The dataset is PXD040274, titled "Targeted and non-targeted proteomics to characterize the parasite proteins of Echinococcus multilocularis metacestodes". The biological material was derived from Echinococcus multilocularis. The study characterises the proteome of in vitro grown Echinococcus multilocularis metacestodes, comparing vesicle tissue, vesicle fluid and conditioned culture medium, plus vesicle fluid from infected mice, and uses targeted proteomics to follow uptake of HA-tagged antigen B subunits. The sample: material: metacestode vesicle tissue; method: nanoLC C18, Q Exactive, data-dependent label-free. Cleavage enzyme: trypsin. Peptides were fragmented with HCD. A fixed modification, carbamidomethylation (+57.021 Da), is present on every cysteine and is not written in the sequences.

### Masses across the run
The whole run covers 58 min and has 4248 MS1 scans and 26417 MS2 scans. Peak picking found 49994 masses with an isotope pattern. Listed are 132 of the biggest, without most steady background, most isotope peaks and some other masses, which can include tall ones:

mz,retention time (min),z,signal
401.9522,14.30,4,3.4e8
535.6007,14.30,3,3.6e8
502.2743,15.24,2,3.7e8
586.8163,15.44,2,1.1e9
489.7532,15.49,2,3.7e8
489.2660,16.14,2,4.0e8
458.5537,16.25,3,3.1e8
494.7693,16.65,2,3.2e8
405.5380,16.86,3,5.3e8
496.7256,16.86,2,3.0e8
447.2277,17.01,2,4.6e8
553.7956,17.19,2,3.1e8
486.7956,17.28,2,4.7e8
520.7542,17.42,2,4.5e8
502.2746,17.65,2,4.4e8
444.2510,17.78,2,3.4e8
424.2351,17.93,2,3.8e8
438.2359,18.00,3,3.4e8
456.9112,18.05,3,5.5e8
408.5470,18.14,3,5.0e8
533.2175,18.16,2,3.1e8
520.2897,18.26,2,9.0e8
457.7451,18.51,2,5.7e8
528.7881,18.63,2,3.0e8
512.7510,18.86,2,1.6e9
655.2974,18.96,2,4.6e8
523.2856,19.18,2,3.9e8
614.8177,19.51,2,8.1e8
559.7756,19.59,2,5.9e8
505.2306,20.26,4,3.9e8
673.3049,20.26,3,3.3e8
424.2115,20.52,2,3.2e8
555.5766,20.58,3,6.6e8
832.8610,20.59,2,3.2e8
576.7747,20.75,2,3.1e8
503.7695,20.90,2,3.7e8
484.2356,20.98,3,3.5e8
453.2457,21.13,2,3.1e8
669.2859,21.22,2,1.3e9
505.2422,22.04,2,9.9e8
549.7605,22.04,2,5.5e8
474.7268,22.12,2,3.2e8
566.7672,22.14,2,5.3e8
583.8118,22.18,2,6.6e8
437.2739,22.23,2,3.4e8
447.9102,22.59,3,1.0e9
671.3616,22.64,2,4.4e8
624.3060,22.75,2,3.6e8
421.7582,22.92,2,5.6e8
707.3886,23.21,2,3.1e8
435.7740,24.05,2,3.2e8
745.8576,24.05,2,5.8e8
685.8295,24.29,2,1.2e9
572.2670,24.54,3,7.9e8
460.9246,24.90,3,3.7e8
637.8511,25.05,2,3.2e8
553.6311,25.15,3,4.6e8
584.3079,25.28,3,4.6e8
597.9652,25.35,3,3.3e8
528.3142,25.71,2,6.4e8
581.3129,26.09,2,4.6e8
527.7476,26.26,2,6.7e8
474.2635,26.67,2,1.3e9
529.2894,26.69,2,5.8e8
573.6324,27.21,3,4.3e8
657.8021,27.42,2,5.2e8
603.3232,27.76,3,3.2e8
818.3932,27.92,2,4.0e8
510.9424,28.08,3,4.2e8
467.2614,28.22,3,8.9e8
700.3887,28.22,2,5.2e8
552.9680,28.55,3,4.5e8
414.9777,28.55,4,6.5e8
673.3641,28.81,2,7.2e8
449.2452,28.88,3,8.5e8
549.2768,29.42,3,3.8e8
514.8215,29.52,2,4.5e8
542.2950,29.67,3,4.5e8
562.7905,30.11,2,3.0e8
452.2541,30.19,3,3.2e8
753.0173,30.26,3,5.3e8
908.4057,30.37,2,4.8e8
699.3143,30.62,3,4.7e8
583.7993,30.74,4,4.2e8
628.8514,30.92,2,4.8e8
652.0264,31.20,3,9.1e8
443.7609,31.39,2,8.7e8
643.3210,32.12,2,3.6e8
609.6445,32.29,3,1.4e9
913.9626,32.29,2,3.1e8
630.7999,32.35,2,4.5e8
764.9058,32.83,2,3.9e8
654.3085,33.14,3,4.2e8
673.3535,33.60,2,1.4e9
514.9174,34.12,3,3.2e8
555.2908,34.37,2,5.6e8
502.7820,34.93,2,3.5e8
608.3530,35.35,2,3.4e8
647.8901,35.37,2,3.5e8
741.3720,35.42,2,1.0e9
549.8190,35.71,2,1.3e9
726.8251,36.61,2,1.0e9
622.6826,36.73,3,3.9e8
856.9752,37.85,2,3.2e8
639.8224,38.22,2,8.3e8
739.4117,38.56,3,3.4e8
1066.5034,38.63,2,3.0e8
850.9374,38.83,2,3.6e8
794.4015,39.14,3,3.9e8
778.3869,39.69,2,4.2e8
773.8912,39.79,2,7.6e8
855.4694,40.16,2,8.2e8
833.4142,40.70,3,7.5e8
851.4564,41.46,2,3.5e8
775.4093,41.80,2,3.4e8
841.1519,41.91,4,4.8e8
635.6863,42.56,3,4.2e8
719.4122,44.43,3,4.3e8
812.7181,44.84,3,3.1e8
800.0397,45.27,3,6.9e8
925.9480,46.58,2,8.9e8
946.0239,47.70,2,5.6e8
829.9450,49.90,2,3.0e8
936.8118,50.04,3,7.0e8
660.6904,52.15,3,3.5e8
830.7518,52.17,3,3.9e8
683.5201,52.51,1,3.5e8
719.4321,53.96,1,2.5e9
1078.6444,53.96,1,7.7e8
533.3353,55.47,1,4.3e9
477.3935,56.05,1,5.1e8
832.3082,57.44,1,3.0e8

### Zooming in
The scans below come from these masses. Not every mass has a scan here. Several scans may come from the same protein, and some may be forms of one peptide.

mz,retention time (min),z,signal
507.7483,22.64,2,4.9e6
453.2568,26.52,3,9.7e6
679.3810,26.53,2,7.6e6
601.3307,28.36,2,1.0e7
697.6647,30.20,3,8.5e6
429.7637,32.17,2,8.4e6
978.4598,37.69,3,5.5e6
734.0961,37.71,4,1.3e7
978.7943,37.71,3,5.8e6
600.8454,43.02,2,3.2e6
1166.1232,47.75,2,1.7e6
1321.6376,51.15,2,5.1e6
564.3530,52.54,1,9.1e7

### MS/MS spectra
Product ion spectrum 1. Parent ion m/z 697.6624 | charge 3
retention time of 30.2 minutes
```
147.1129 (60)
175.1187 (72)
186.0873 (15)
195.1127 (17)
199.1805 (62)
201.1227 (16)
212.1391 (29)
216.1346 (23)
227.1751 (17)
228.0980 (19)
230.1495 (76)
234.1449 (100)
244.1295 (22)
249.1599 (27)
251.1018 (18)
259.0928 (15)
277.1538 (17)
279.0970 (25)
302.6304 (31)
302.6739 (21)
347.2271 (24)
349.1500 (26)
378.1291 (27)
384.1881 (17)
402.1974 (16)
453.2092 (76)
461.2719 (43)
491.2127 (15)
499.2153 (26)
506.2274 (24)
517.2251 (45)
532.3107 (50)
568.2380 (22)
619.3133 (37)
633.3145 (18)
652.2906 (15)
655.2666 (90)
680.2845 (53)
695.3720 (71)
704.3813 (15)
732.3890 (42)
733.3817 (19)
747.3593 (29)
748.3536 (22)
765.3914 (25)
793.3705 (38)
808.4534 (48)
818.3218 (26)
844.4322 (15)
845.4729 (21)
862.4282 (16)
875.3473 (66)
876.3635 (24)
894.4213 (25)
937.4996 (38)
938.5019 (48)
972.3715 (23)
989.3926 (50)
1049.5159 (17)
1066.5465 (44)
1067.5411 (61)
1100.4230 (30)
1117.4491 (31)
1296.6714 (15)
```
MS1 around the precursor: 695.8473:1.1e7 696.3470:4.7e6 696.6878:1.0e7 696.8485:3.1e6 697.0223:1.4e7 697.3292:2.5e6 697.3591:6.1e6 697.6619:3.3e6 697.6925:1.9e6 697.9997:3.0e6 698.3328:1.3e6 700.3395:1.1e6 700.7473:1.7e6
Annotation: 175.1187 (y1), 453.2092 (y3), 568.2380 (y4), 655.2666 (y5), 818.3218 (y6), 875.3473 (y7), 989.3926 (y8), 1117.4491 (y9), 227.1751 (b2), 732.3890 (b6), 845.4729 (b7), 972.3715 (y8-NH3), 1100.4230 (y9-NH3), 199.1805 (a2), 378.1291 (int. DDF), 491.2127 (int. DDFL)
Leading candidate: IIKDDFLQQNGYSDYDR with an M+1 precursor, low, 55%; or IIKDDFLQ[+0.9840]QNGYSDYDR, very low, 30%

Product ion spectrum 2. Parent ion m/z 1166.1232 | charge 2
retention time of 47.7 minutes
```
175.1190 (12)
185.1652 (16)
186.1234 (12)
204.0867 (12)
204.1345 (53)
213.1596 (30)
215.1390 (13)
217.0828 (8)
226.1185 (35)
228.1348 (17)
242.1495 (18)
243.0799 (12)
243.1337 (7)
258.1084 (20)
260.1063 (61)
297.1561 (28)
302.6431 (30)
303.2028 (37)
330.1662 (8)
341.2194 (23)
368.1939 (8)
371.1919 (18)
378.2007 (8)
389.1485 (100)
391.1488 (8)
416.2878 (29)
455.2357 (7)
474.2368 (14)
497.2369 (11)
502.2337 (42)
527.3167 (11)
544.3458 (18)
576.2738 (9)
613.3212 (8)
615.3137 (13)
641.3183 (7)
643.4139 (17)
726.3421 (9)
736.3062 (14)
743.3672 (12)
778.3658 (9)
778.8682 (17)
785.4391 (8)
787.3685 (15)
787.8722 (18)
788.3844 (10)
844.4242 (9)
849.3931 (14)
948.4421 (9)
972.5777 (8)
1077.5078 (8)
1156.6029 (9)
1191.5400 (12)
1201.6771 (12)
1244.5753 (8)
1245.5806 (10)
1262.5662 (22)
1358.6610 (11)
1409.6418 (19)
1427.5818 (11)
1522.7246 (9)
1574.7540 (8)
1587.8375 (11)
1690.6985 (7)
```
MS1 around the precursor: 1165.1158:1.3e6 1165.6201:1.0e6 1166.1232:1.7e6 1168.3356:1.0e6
Annotation: 204.1345 (y2), 303.2028 (y3), 416.2878 (y4), 544.3458 (y5), 643.4139 (y6), 972.5777 (y9), 260.1063 (b2), 389.1485 (b3), 502.2337 (b4), 615.3137 (b5), 1244.5753 (b10), 787.3685 (b13²⁺), 186.1234 (y2-H2O), 527.3167 (y5-NH3), 243.0799 (b2-NH3), 726.3421 (b6-NH3), 778.3658 (b13-H2O²⁺), 778.8682 (b13-NH3²⁺), 474.2368 (a4), 1156.6029 (prec-NH3²⁺), 185.1652 (int. IV-CO), 213.1596 (int. IV), 215.1390 (int. EI-CO), 217.0828 (int. SE), 228.1348 (int. VQ), 242.1495 (int. LQ), 243.1337 (int. EI), 258.1084 (int. QE), 330.1662 (int. LSE), 341.2194 (int. IVQ), 371.1919 (int. QEI), 787.8722 (b13²⁺ M+1), 1245.5806 (b10 M+1)
Leading candidate: MQEILQEEKDLSEIVQLVGK with an M+2 precursor, very high, 99%

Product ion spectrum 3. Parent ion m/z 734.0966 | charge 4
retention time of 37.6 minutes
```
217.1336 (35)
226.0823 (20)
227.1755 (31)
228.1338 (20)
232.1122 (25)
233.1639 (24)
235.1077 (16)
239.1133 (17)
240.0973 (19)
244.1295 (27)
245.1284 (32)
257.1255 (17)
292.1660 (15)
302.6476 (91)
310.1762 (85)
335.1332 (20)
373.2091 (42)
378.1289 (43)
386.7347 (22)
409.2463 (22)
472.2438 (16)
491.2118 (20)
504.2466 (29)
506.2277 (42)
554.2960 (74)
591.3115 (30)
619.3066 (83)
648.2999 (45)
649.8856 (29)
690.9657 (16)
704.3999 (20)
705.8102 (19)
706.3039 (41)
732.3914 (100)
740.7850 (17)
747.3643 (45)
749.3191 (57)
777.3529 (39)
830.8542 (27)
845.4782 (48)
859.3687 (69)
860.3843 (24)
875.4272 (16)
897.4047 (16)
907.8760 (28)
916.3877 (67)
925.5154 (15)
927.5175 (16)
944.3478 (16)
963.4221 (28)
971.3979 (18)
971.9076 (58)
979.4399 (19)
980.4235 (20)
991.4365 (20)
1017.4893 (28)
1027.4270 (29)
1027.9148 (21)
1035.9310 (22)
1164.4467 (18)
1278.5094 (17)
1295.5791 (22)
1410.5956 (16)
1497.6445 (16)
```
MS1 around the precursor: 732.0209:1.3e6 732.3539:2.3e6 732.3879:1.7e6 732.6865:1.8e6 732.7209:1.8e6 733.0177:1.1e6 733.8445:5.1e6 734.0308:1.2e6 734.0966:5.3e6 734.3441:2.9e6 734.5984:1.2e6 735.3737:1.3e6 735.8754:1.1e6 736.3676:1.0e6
Annotation: 310.1762 (y2), 554.2960 (y4), 1017.4893 (y7), 1295.5791 (y9), 648.2999 (y9²⁺), 1410.5956 (y10), 705.8102 (y10²⁺), 1497.6445 (y11), 749.3191 (y11²⁺), 830.8542 (y12²⁺), 859.3687 (y13²⁺), 916.3877 (y14²⁺), 980.4235 (y15²⁺), 227.1755 (b2), 732.3914 (b6), 845.4782 (b7), 292.1660 (y2-H2O), 907.8760 (y14-NH3²⁺), 971.3979 (y15-H2O²⁺), 971.9076 (y15-NH3²⁺), 1035.9310 (y16-NH3²⁺), 704.3999 (a6), 217.1336 (int. PF-CO), 244.1295 (int. KD), 245.1284 (int. PF), 257.1255 (int. QQ), 335.1332 (int. NGY), 378.1289 (int. DDF), 491.2118 (int. DDFL), 504.2466 (int. DFLQ), 506.2277 (int. KDDF)
Leading candidate: IIKDDFLQQNGYSDYDRFCPFYK with an M+1 precursor, very high, 99%

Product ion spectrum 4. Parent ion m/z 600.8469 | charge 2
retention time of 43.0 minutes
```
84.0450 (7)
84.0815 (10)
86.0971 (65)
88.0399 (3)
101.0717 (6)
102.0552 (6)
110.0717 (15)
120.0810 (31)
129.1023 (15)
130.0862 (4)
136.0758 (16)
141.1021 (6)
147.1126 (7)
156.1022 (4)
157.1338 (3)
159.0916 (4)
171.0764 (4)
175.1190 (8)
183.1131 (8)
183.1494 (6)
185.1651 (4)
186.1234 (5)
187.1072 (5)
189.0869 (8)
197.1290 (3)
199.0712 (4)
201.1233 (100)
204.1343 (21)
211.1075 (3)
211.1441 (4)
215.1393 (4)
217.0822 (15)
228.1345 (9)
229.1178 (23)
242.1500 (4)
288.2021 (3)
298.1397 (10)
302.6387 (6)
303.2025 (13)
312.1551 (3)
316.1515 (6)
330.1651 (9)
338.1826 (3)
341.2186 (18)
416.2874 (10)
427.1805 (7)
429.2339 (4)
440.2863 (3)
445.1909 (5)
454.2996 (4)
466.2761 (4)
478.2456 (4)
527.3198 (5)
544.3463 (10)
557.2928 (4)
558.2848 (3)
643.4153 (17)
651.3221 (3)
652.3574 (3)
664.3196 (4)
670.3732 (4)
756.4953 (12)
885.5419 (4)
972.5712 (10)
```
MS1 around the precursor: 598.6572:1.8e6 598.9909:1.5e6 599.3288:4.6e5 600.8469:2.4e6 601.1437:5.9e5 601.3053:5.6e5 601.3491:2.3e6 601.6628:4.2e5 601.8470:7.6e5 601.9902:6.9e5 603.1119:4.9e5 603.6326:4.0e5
Annotation: 147.1126 (y1), 204.1343 (y2), 303.2025 (y3), 416.2874 (y4), 544.3463 (y5), 643.4153 (y6), 756.4953 (y7), 885.5419 (y8), 972.5712 (y9), 229.1178 (b2), 316.1515 (b3), 445.1909 (b4), 129.1023 (y1-H2O), 130.0862 (y1-NH3), 186.1234 (y2-H2O), 187.1072 (y2-NH3), 527.3198 (y5-NH3), 211.1075 (b2-H2O), 298.1397 (b3-H2O), 427.1805 (b4-H2O), 88.0399 (a1), 201.1233 (a2), 189.0869 (int. SE-CO), 199.0712 (int. SE-H2O), 217.0822 (int. SE), 228.1345 (int. VQ), 242.1500 (int. QL), 312.1551 (int. LSE-H2O), 330.1651 (int. LSE), 341.2186 (int. IVQ), 429.2339 (int. SEIV), 440.2863 (int. VQLV), 454.2996 (int. IVQL), 84.0450 (immonium E-H2O), 84.0815 (immonium K-NH3), 86.0971 (immonium L/I), 101.0717 (immonium Q), 102.0552 (immonium E)
Leading candidate: DLSEIVQLVGK, very high, 99%

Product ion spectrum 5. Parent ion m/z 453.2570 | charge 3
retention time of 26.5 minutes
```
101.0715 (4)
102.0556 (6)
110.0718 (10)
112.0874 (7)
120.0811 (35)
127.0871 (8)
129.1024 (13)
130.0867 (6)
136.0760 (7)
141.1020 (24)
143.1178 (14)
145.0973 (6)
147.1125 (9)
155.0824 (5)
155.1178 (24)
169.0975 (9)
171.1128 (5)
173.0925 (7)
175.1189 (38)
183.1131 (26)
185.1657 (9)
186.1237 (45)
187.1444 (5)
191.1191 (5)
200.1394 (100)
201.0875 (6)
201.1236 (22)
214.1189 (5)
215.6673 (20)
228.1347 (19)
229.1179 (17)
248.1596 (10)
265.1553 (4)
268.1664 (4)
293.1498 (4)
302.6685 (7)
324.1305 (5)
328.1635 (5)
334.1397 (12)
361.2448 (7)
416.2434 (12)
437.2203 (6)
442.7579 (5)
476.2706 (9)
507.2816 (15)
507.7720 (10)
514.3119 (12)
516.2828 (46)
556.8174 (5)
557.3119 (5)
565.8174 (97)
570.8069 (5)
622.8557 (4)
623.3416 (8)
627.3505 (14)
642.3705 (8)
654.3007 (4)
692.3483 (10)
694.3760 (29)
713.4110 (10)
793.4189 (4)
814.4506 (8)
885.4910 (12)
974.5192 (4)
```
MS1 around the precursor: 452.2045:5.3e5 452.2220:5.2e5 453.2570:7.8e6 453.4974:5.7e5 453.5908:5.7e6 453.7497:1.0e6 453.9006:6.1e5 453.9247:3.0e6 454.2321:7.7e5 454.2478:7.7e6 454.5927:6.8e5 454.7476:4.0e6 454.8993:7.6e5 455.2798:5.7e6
Annotation: 175.1189 (y1), 416.2434 (y7²⁺), 516.2828 (y9²⁺), 565.8174 (y10²⁺), 228.1347 (b2), 514.3119 (y4-NH3), 642.3705 (y5-NH3), 713.4110 (y6-NH3), 814.4506 (y7-NH3), 885.4910 (y8-NH3), 442.7579 (y8-H2O²⁺), 507.2816 (y9-H2O²⁺), 507.7720 (y9-NH3²⁺), 556.8174 (y10-H2O²⁺), 200.1394 (a2), 145.0973 (int. AT-CO), 155.0824 (int. AT-H2O), 173.0925 (int. AT), 183.1131 (int. SL-H2O), 201.0875 (int. EA), 201.1236 (int. SL), 229.1179 (int. VE), 101.0715 (immonium Q), 102.0556 (immonium E), 112.0874 (immonium R-NH3)
Leading candidate: NIVEATAQSLRR, high, 90%

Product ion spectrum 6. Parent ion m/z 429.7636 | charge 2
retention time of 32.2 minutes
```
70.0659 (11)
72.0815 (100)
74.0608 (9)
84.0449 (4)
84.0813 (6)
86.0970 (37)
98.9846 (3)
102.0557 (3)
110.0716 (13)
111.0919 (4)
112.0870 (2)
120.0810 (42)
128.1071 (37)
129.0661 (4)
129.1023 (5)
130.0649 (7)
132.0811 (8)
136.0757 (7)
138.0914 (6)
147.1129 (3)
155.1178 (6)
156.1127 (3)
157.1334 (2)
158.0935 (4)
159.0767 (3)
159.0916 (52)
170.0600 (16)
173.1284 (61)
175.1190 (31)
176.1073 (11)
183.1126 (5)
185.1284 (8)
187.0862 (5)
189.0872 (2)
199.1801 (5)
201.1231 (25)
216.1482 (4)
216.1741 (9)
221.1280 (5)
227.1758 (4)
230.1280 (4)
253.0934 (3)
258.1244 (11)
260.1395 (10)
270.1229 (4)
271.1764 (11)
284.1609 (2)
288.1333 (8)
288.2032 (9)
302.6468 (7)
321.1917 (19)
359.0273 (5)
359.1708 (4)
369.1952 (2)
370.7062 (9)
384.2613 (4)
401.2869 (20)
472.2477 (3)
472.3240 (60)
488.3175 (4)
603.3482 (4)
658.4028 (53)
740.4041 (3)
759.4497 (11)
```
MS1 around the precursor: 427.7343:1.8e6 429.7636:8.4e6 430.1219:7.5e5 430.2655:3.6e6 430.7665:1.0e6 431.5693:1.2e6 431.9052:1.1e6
Annotation: 175.1190 (y1), 288.2032 (y2), 401.2869 (y3), 472.3240 (y4), 658.4028 (y5), 759.4497 (y6), 201.1231 (b2), 158.0935 (y1-NH3), 271.1764 (y2-NH3), 384.2613 (y3-NH3), 321.1917 (y5-NH3²⁺), 183.1126 (b2-H2O), 369.1952 (b3-H2O), 173.1284 (a2), 157.1334 (int. AI-CO), 185.1284 (int. AI), 199.1801 (int. II-CO), 227.1758 (int. II), 230.1280 (int. WA-CO), 258.1244 (int. WA), 260.1395 (int. TW-CO), 270.1229 (int. TW-H2O), 288.1333 (int. TW), 359.1708 (int. TWA), 72.0815 (immonium V), 74.0608 (immonium T), 86.0970 (immonium L/I), 112.0870 (immonium R-NH3), 159.0916 (immonium W)
Leading candidate: VTWAIIR, very high, 99%

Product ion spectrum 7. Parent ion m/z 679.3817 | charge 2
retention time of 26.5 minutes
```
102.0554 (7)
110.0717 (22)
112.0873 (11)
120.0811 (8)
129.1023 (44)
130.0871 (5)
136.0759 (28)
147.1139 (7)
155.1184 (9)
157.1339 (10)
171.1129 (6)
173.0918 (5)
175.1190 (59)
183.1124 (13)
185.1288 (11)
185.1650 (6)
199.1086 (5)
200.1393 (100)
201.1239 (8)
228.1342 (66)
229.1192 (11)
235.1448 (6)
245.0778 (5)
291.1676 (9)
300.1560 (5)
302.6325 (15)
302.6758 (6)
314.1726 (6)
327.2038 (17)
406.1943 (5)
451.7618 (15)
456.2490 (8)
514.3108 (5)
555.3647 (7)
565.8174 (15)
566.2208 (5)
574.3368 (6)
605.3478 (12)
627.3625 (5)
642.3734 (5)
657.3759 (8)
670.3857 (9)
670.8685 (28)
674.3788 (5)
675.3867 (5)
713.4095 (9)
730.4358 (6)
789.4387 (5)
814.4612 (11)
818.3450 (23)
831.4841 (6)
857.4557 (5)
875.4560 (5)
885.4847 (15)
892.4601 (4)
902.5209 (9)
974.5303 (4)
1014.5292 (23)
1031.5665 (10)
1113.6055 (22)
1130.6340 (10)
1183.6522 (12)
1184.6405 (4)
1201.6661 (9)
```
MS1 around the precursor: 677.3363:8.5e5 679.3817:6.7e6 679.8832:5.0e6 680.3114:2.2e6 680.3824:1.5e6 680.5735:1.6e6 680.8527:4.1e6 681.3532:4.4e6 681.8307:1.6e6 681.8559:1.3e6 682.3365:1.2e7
The same neutral mass as scan 5, at another charge and at about the same time. Recurring here: scan 5's b2, y1 and y10²⁺.
Annotation: 175.1190 (y1), 730.4358 (y6), 831.4841 (y7), 902.5209 (y8), 451.7618 (y8²⁺), 1031.5665 (y9), 1130.6340 (y10), 565.8174 (y10²⁺), 228.1342 (b2), 327.2038 (b3), 456.2490 (b4), 1183.6522 (b11), 514.3108 (y4-NH3), 642.3734 (y5-NH3), 713.4095 (y6-NH3), 814.4612 (y7-NH3), 885.4847 (y8-NH3), 1014.5292 (y9-NH3), 1113.6055 (y10-NH3), 200.1393 (a2), 670.3857 (prec-H2O²⁺), 670.8685 (prec-NH3²⁺), 173.0918 (int. AT), 183.1124 (int. SL-H2O), 201.1239 (int. SL), 229.1192 (int. VE), 300.1560 (int. VEA), 102.0554 (immonium E), 112.0873 (immonium R-NH3)
Leading candidate: NIVEATAQSLRR, very high, 99%

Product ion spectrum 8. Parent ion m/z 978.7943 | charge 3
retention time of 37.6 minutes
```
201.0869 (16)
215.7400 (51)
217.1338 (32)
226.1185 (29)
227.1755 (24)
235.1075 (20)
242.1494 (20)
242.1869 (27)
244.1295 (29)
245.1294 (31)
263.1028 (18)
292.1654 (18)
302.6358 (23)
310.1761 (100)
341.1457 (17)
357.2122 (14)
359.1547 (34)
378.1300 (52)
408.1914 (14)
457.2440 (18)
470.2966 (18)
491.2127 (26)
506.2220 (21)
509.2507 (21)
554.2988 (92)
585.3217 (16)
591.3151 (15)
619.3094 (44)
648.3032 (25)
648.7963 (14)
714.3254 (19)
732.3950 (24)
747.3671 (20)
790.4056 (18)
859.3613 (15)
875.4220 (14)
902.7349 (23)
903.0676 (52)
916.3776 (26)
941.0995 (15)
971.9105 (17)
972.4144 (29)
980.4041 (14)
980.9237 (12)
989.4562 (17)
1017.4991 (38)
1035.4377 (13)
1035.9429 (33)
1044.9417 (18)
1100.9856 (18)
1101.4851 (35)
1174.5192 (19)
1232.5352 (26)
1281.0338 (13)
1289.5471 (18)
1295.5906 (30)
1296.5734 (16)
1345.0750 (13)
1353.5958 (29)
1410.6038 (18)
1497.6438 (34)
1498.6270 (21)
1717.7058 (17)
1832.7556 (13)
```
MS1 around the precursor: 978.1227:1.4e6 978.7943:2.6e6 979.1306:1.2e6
Annotation: 310.1761 (y2), 457.2440 (y3), 554.2988 (y4), 714.3254 (y5), 1017.4991 (y7), 509.2507 (y7²⁺), 1295.5906 (y9), 648.3032 (y9²⁺), 1410.6038 (y10), 1497.6438 (y11), 1717.7058 (y13), 859.3613 (y13²⁺), 916.3776 (y14²⁺), 980.4041 (y15²⁺), 1100.9856 (y17²⁺), 1174.5192 (y18²⁺), 1289.5471 (y20²⁺), 1353.5958 (y21²⁺), 902.7349 (y21³⁺), 227.1755 (b2), 470.2966 (b4), 585.3217 (b5), 732.3950 (b6), 292.1654 (y2-H2O), 971.9105 (y15-NH3²⁺), 1035.4377 (y16-H2O²⁺), 1035.9429 (y16-NH3²⁺), 1281.0338 (y20-NH3²⁺), 1345.0750 (y21-NH3²⁺), 217.1338 (int. PF-CO), 235.1075 (int. DF-CO), 242.1494 (int. LQ), 242.1869 (int. IK), 244.1295 (int. KD), 245.1294 (int. PF), 263.1028 (int. DF), 357.2122 (int. IKD), 359.1547 (int. KDD), 378.1300 (int. DDF), 408.1914 (int. PFY), 491.2127 (int. DDFL), 506.2220 (int. KDDF), 903.0676 (y21³⁺ M+1), 972.4144 (y15-NH3²⁺ M+1), 1101.4851 (y17²⁺ M+1)
Leading candidate: IIKDDFLQQNGYSDYDRFCPFYK with an M+2 precursor, very high, 98%

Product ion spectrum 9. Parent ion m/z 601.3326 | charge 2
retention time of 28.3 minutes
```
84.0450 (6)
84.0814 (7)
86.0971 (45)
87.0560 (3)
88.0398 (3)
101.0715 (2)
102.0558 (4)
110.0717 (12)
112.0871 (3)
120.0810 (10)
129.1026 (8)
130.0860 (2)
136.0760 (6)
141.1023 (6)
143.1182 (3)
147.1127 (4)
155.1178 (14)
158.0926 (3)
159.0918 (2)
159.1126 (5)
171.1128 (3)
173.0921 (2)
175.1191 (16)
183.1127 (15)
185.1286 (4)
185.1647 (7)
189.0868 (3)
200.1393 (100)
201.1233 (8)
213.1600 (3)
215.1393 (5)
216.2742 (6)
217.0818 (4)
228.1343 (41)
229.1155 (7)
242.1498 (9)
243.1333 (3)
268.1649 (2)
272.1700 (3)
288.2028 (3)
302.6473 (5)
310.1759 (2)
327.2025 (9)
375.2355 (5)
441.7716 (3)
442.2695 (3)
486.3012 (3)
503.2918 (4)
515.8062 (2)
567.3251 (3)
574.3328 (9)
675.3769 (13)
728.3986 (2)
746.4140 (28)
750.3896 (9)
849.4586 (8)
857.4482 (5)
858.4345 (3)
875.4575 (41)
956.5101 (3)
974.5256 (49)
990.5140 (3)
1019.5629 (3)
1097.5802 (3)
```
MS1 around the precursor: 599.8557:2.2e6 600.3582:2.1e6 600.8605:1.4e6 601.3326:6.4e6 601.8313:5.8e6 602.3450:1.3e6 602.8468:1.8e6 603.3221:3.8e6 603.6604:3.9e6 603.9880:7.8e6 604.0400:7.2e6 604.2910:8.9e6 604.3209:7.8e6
Relative to scan 7, the neutral mass is about 156.10 Da lighter. The peaks in common include scan 7's b2, b3 and y1. Moved by the same mass: scan 7's y6 to 574.3328 (y5 here), y7 to 675.3769 (y6 here), y8 to 746.4140 (y7 here), y9 to 875.4575 (y8 here), y10 to 974.5256 (y9 here).
Annotation: 175.1191 (y1), 288.2028 (y2), 375.2355 (y3), 503.2918 (y4), 574.3328 (y5), 675.3769 (y6), 746.4140 (y7), 875.4575 (y8), 974.5256 (y9), 228.1343 (b2), 327.2025 (b3), 158.0926 (y1-NH3), 728.3986 (y7-H2O), 857.4482 (y8-H2O), 858.4345 (y8-NH3), 956.5101 (y9-H2O), 310.1759 (b3-NH3), 87.0560 (a1), 200.1393 (a2), 173.0921 (int. AT), 183.1127 (int. SL-H2O), 185.1647 (int. IV-CO), 201.1233 (int. SL), 213.1600 (int. IV), 84.0450 (immonium E-H2O), 86.0971 (immonium L/I), 101.0715 (immonium Q), 102.0558 (immonium E), 112.0871 (immonium R-NH3)
Leading candidate: NIVEATAQSLR, very high, 99%

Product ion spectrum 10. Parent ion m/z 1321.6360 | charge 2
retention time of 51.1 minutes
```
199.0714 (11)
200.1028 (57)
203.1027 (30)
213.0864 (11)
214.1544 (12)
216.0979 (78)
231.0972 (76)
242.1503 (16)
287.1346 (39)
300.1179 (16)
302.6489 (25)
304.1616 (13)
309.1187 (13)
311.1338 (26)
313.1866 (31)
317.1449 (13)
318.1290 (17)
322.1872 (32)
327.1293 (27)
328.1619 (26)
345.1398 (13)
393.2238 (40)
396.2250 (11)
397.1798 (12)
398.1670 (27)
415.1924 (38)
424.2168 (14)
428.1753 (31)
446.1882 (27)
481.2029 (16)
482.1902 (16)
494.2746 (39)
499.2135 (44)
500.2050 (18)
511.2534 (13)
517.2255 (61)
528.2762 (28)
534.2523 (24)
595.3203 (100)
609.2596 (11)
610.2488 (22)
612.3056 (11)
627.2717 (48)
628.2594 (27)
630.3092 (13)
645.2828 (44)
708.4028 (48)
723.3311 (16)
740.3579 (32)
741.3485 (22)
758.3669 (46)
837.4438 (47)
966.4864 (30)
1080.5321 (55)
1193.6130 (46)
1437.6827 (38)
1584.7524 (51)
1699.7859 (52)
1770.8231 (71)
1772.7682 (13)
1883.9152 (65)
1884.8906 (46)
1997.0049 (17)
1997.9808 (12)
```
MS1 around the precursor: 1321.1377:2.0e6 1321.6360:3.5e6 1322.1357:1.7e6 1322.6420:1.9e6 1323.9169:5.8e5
Annotation: 322.1872 (y2), 393.2238 (y3), 494.2746 (y4), 595.3203 (y5), 708.4028 (y6), 837.4438 (y7), 966.4864 (y8), 1080.5321 (y9), 1193.6130 (y10), 1437.6827 (y12), 1584.7524 (y13), 1699.7859 (y14), 1770.8231 (y15), 1883.9152 (y16), 231.0972 (b2), 318.1290 (b3), 446.1882 (b4), 517.2255 (b5), 645.2828 (b6), 758.3669 (b7), 213.0864 (b2-H2O), 300.1179 (b3-H2O), 428.1753 (b4-H2O), 499.2135 (b5-H2O), 627.2717 (b6-H2O), 628.2594 (b6-NH3), 740.3579 (b7-H2O), 203.1027 (a2), 200.1028 (int. QA), 214.1544 (int. QI-CO), 216.0979 (int. SQ), 242.1503 (int. QI), 287.1346 (int. SQA), 313.1866 (int. AQI), 327.1293 (int. ESQ-H2O), 328.1619 (int. QAQ), 345.1398 (int. ESQ), 415.1924 (int. SQAQ)
Leading candidate: TESQAQILADFDELNEEITTAFR with an M+1 precursor, very high, 99%

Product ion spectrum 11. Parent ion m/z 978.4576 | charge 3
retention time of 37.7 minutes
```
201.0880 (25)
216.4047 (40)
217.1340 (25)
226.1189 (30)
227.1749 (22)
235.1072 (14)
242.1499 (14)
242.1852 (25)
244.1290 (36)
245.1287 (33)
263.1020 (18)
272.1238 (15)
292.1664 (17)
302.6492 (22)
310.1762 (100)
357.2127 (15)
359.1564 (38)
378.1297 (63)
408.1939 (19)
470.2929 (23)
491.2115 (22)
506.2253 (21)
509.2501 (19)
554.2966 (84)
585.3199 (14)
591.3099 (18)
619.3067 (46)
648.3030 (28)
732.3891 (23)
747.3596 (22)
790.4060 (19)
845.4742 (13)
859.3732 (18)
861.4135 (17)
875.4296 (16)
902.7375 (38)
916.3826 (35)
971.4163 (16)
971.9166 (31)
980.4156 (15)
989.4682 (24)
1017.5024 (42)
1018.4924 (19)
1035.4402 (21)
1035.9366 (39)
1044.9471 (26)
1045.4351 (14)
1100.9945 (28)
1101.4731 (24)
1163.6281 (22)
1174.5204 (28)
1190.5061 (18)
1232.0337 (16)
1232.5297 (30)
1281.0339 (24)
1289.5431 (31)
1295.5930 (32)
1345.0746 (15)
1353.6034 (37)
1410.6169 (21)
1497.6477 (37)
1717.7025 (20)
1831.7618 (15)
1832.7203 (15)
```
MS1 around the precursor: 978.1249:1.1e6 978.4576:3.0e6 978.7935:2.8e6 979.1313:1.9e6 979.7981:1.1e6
Annotation: 310.1762 (y2), 554.2966 (y4), 861.4135 (y6), 1017.5024 (y7), 509.2501 (y7²⁺), 1295.5930 (y9), 648.3030 (y9²⁺), 1410.6169 (y10), 1497.6477 (y11), 1717.7025 (y13), 859.3732 (y13²⁺), 1831.7618 (y14), 916.3826 (y14²⁺), 980.4156 (y15²⁺), 1100.9945 (y17²⁺), 1174.5204 (y18²⁺), 1232.0337 (y19²⁺), 1289.5431 (y20²⁺), 1353.6034 (y21²⁺), 902.7375 (y21³⁺), 227.1749 (b2), 470.2929 (b4), 585.3199 (b5), 732.3891 (b6), 845.4742 (b7), 292.1664 (y2-H2O), 971.4163 (y15-H2O²⁺), 971.9166 (y15-NH3²⁺), 1035.4402 (y16-H2O²⁺), 1035.9366 (y16-NH3²⁺), 1281.0339 (y20-NH3²⁺), 1345.0746 (y21-NH3²⁺), 217.1340 (int. PF-CO), 235.1072 (int. DF-CO), 242.1499 (int. LQ), 242.1852 (int. IK), 244.1290 (int. KD), 245.1287 (int. PF), 263.1020 (int. DF), 357.2127 (int. IKD), 359.1564 (int. KDD), 378.1297 (int. DDF), 408.1939 (int. PFY), 491.2115 (int. DDFL), 506.2253 (int. KDDF), 1232.5297 (y19²⁺ M+1)
Leading candidate: IIKDDFLQQNGYSDYDRFCPFYK with an M+1 precursor, very high, 99%

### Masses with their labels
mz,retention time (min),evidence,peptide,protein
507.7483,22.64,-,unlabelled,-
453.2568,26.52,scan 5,NIVEATAQSLRR,H(+)-transporting two-sector ATPase (A0A087W0E8)
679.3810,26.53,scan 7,NIVEATAQSLRR,H(+)-transporting two-sector ATPase (A0A087W0E8)
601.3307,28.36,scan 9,NIVEATAQSLR,H(+)-transporting two-sector ATPase (A0A087W0E8)
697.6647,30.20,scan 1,IIKDDFLQQNGYSDYDR with an M+1 precursor (uncertain),H(+)-transporting two-sector ATPase (A0A087W0E8)
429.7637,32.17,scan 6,VTWAIIR,H(+)-transporting two-sector ATPase (A0A087W0E8)
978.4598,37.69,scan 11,IIKDDFLQQNGYSDYDRFCPFYK with an M+1 precursor,H(+)-transporting two-sector ATPase (A0A087W0E8)
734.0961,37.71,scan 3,IIKDDFLQQNGYSDYDRFCPFYK with an M+1 precursor,H(+)-transporting two-sector ATPase (A0A087W0E8)
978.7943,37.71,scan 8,IIKDDFLQQNGYSDYDRFCPFYK with an M+2 precursor,H(+)-transporting two-sector ATPase (A0A087W0E8)
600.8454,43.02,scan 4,DLSEIVQLVGK,H(+)-transporting two-sector ATPase (A0A087W0E8)
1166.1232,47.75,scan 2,MQEILQEEKDLSEIVQLVGK with an M+2 precursor,H(+)-transporting two-sector ATPase (A0A087W0E8)
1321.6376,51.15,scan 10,TESQAQILADFDELNEEITTAFR with an M+1 precursor,H(+)-transporting two-sector ATPase (A0A087W0E8)
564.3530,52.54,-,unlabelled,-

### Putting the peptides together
- Scans 1, 2, 3, 4, 5, 6, 7, 8, 9, 10 and 11: 8 peptides of H(+)-transporting two-sector ATPase (EmuJ_000183100, A0A087W0E8). These scans cover residues 482-501, 517-539, 556-574 and 594-616 of its 621 residues.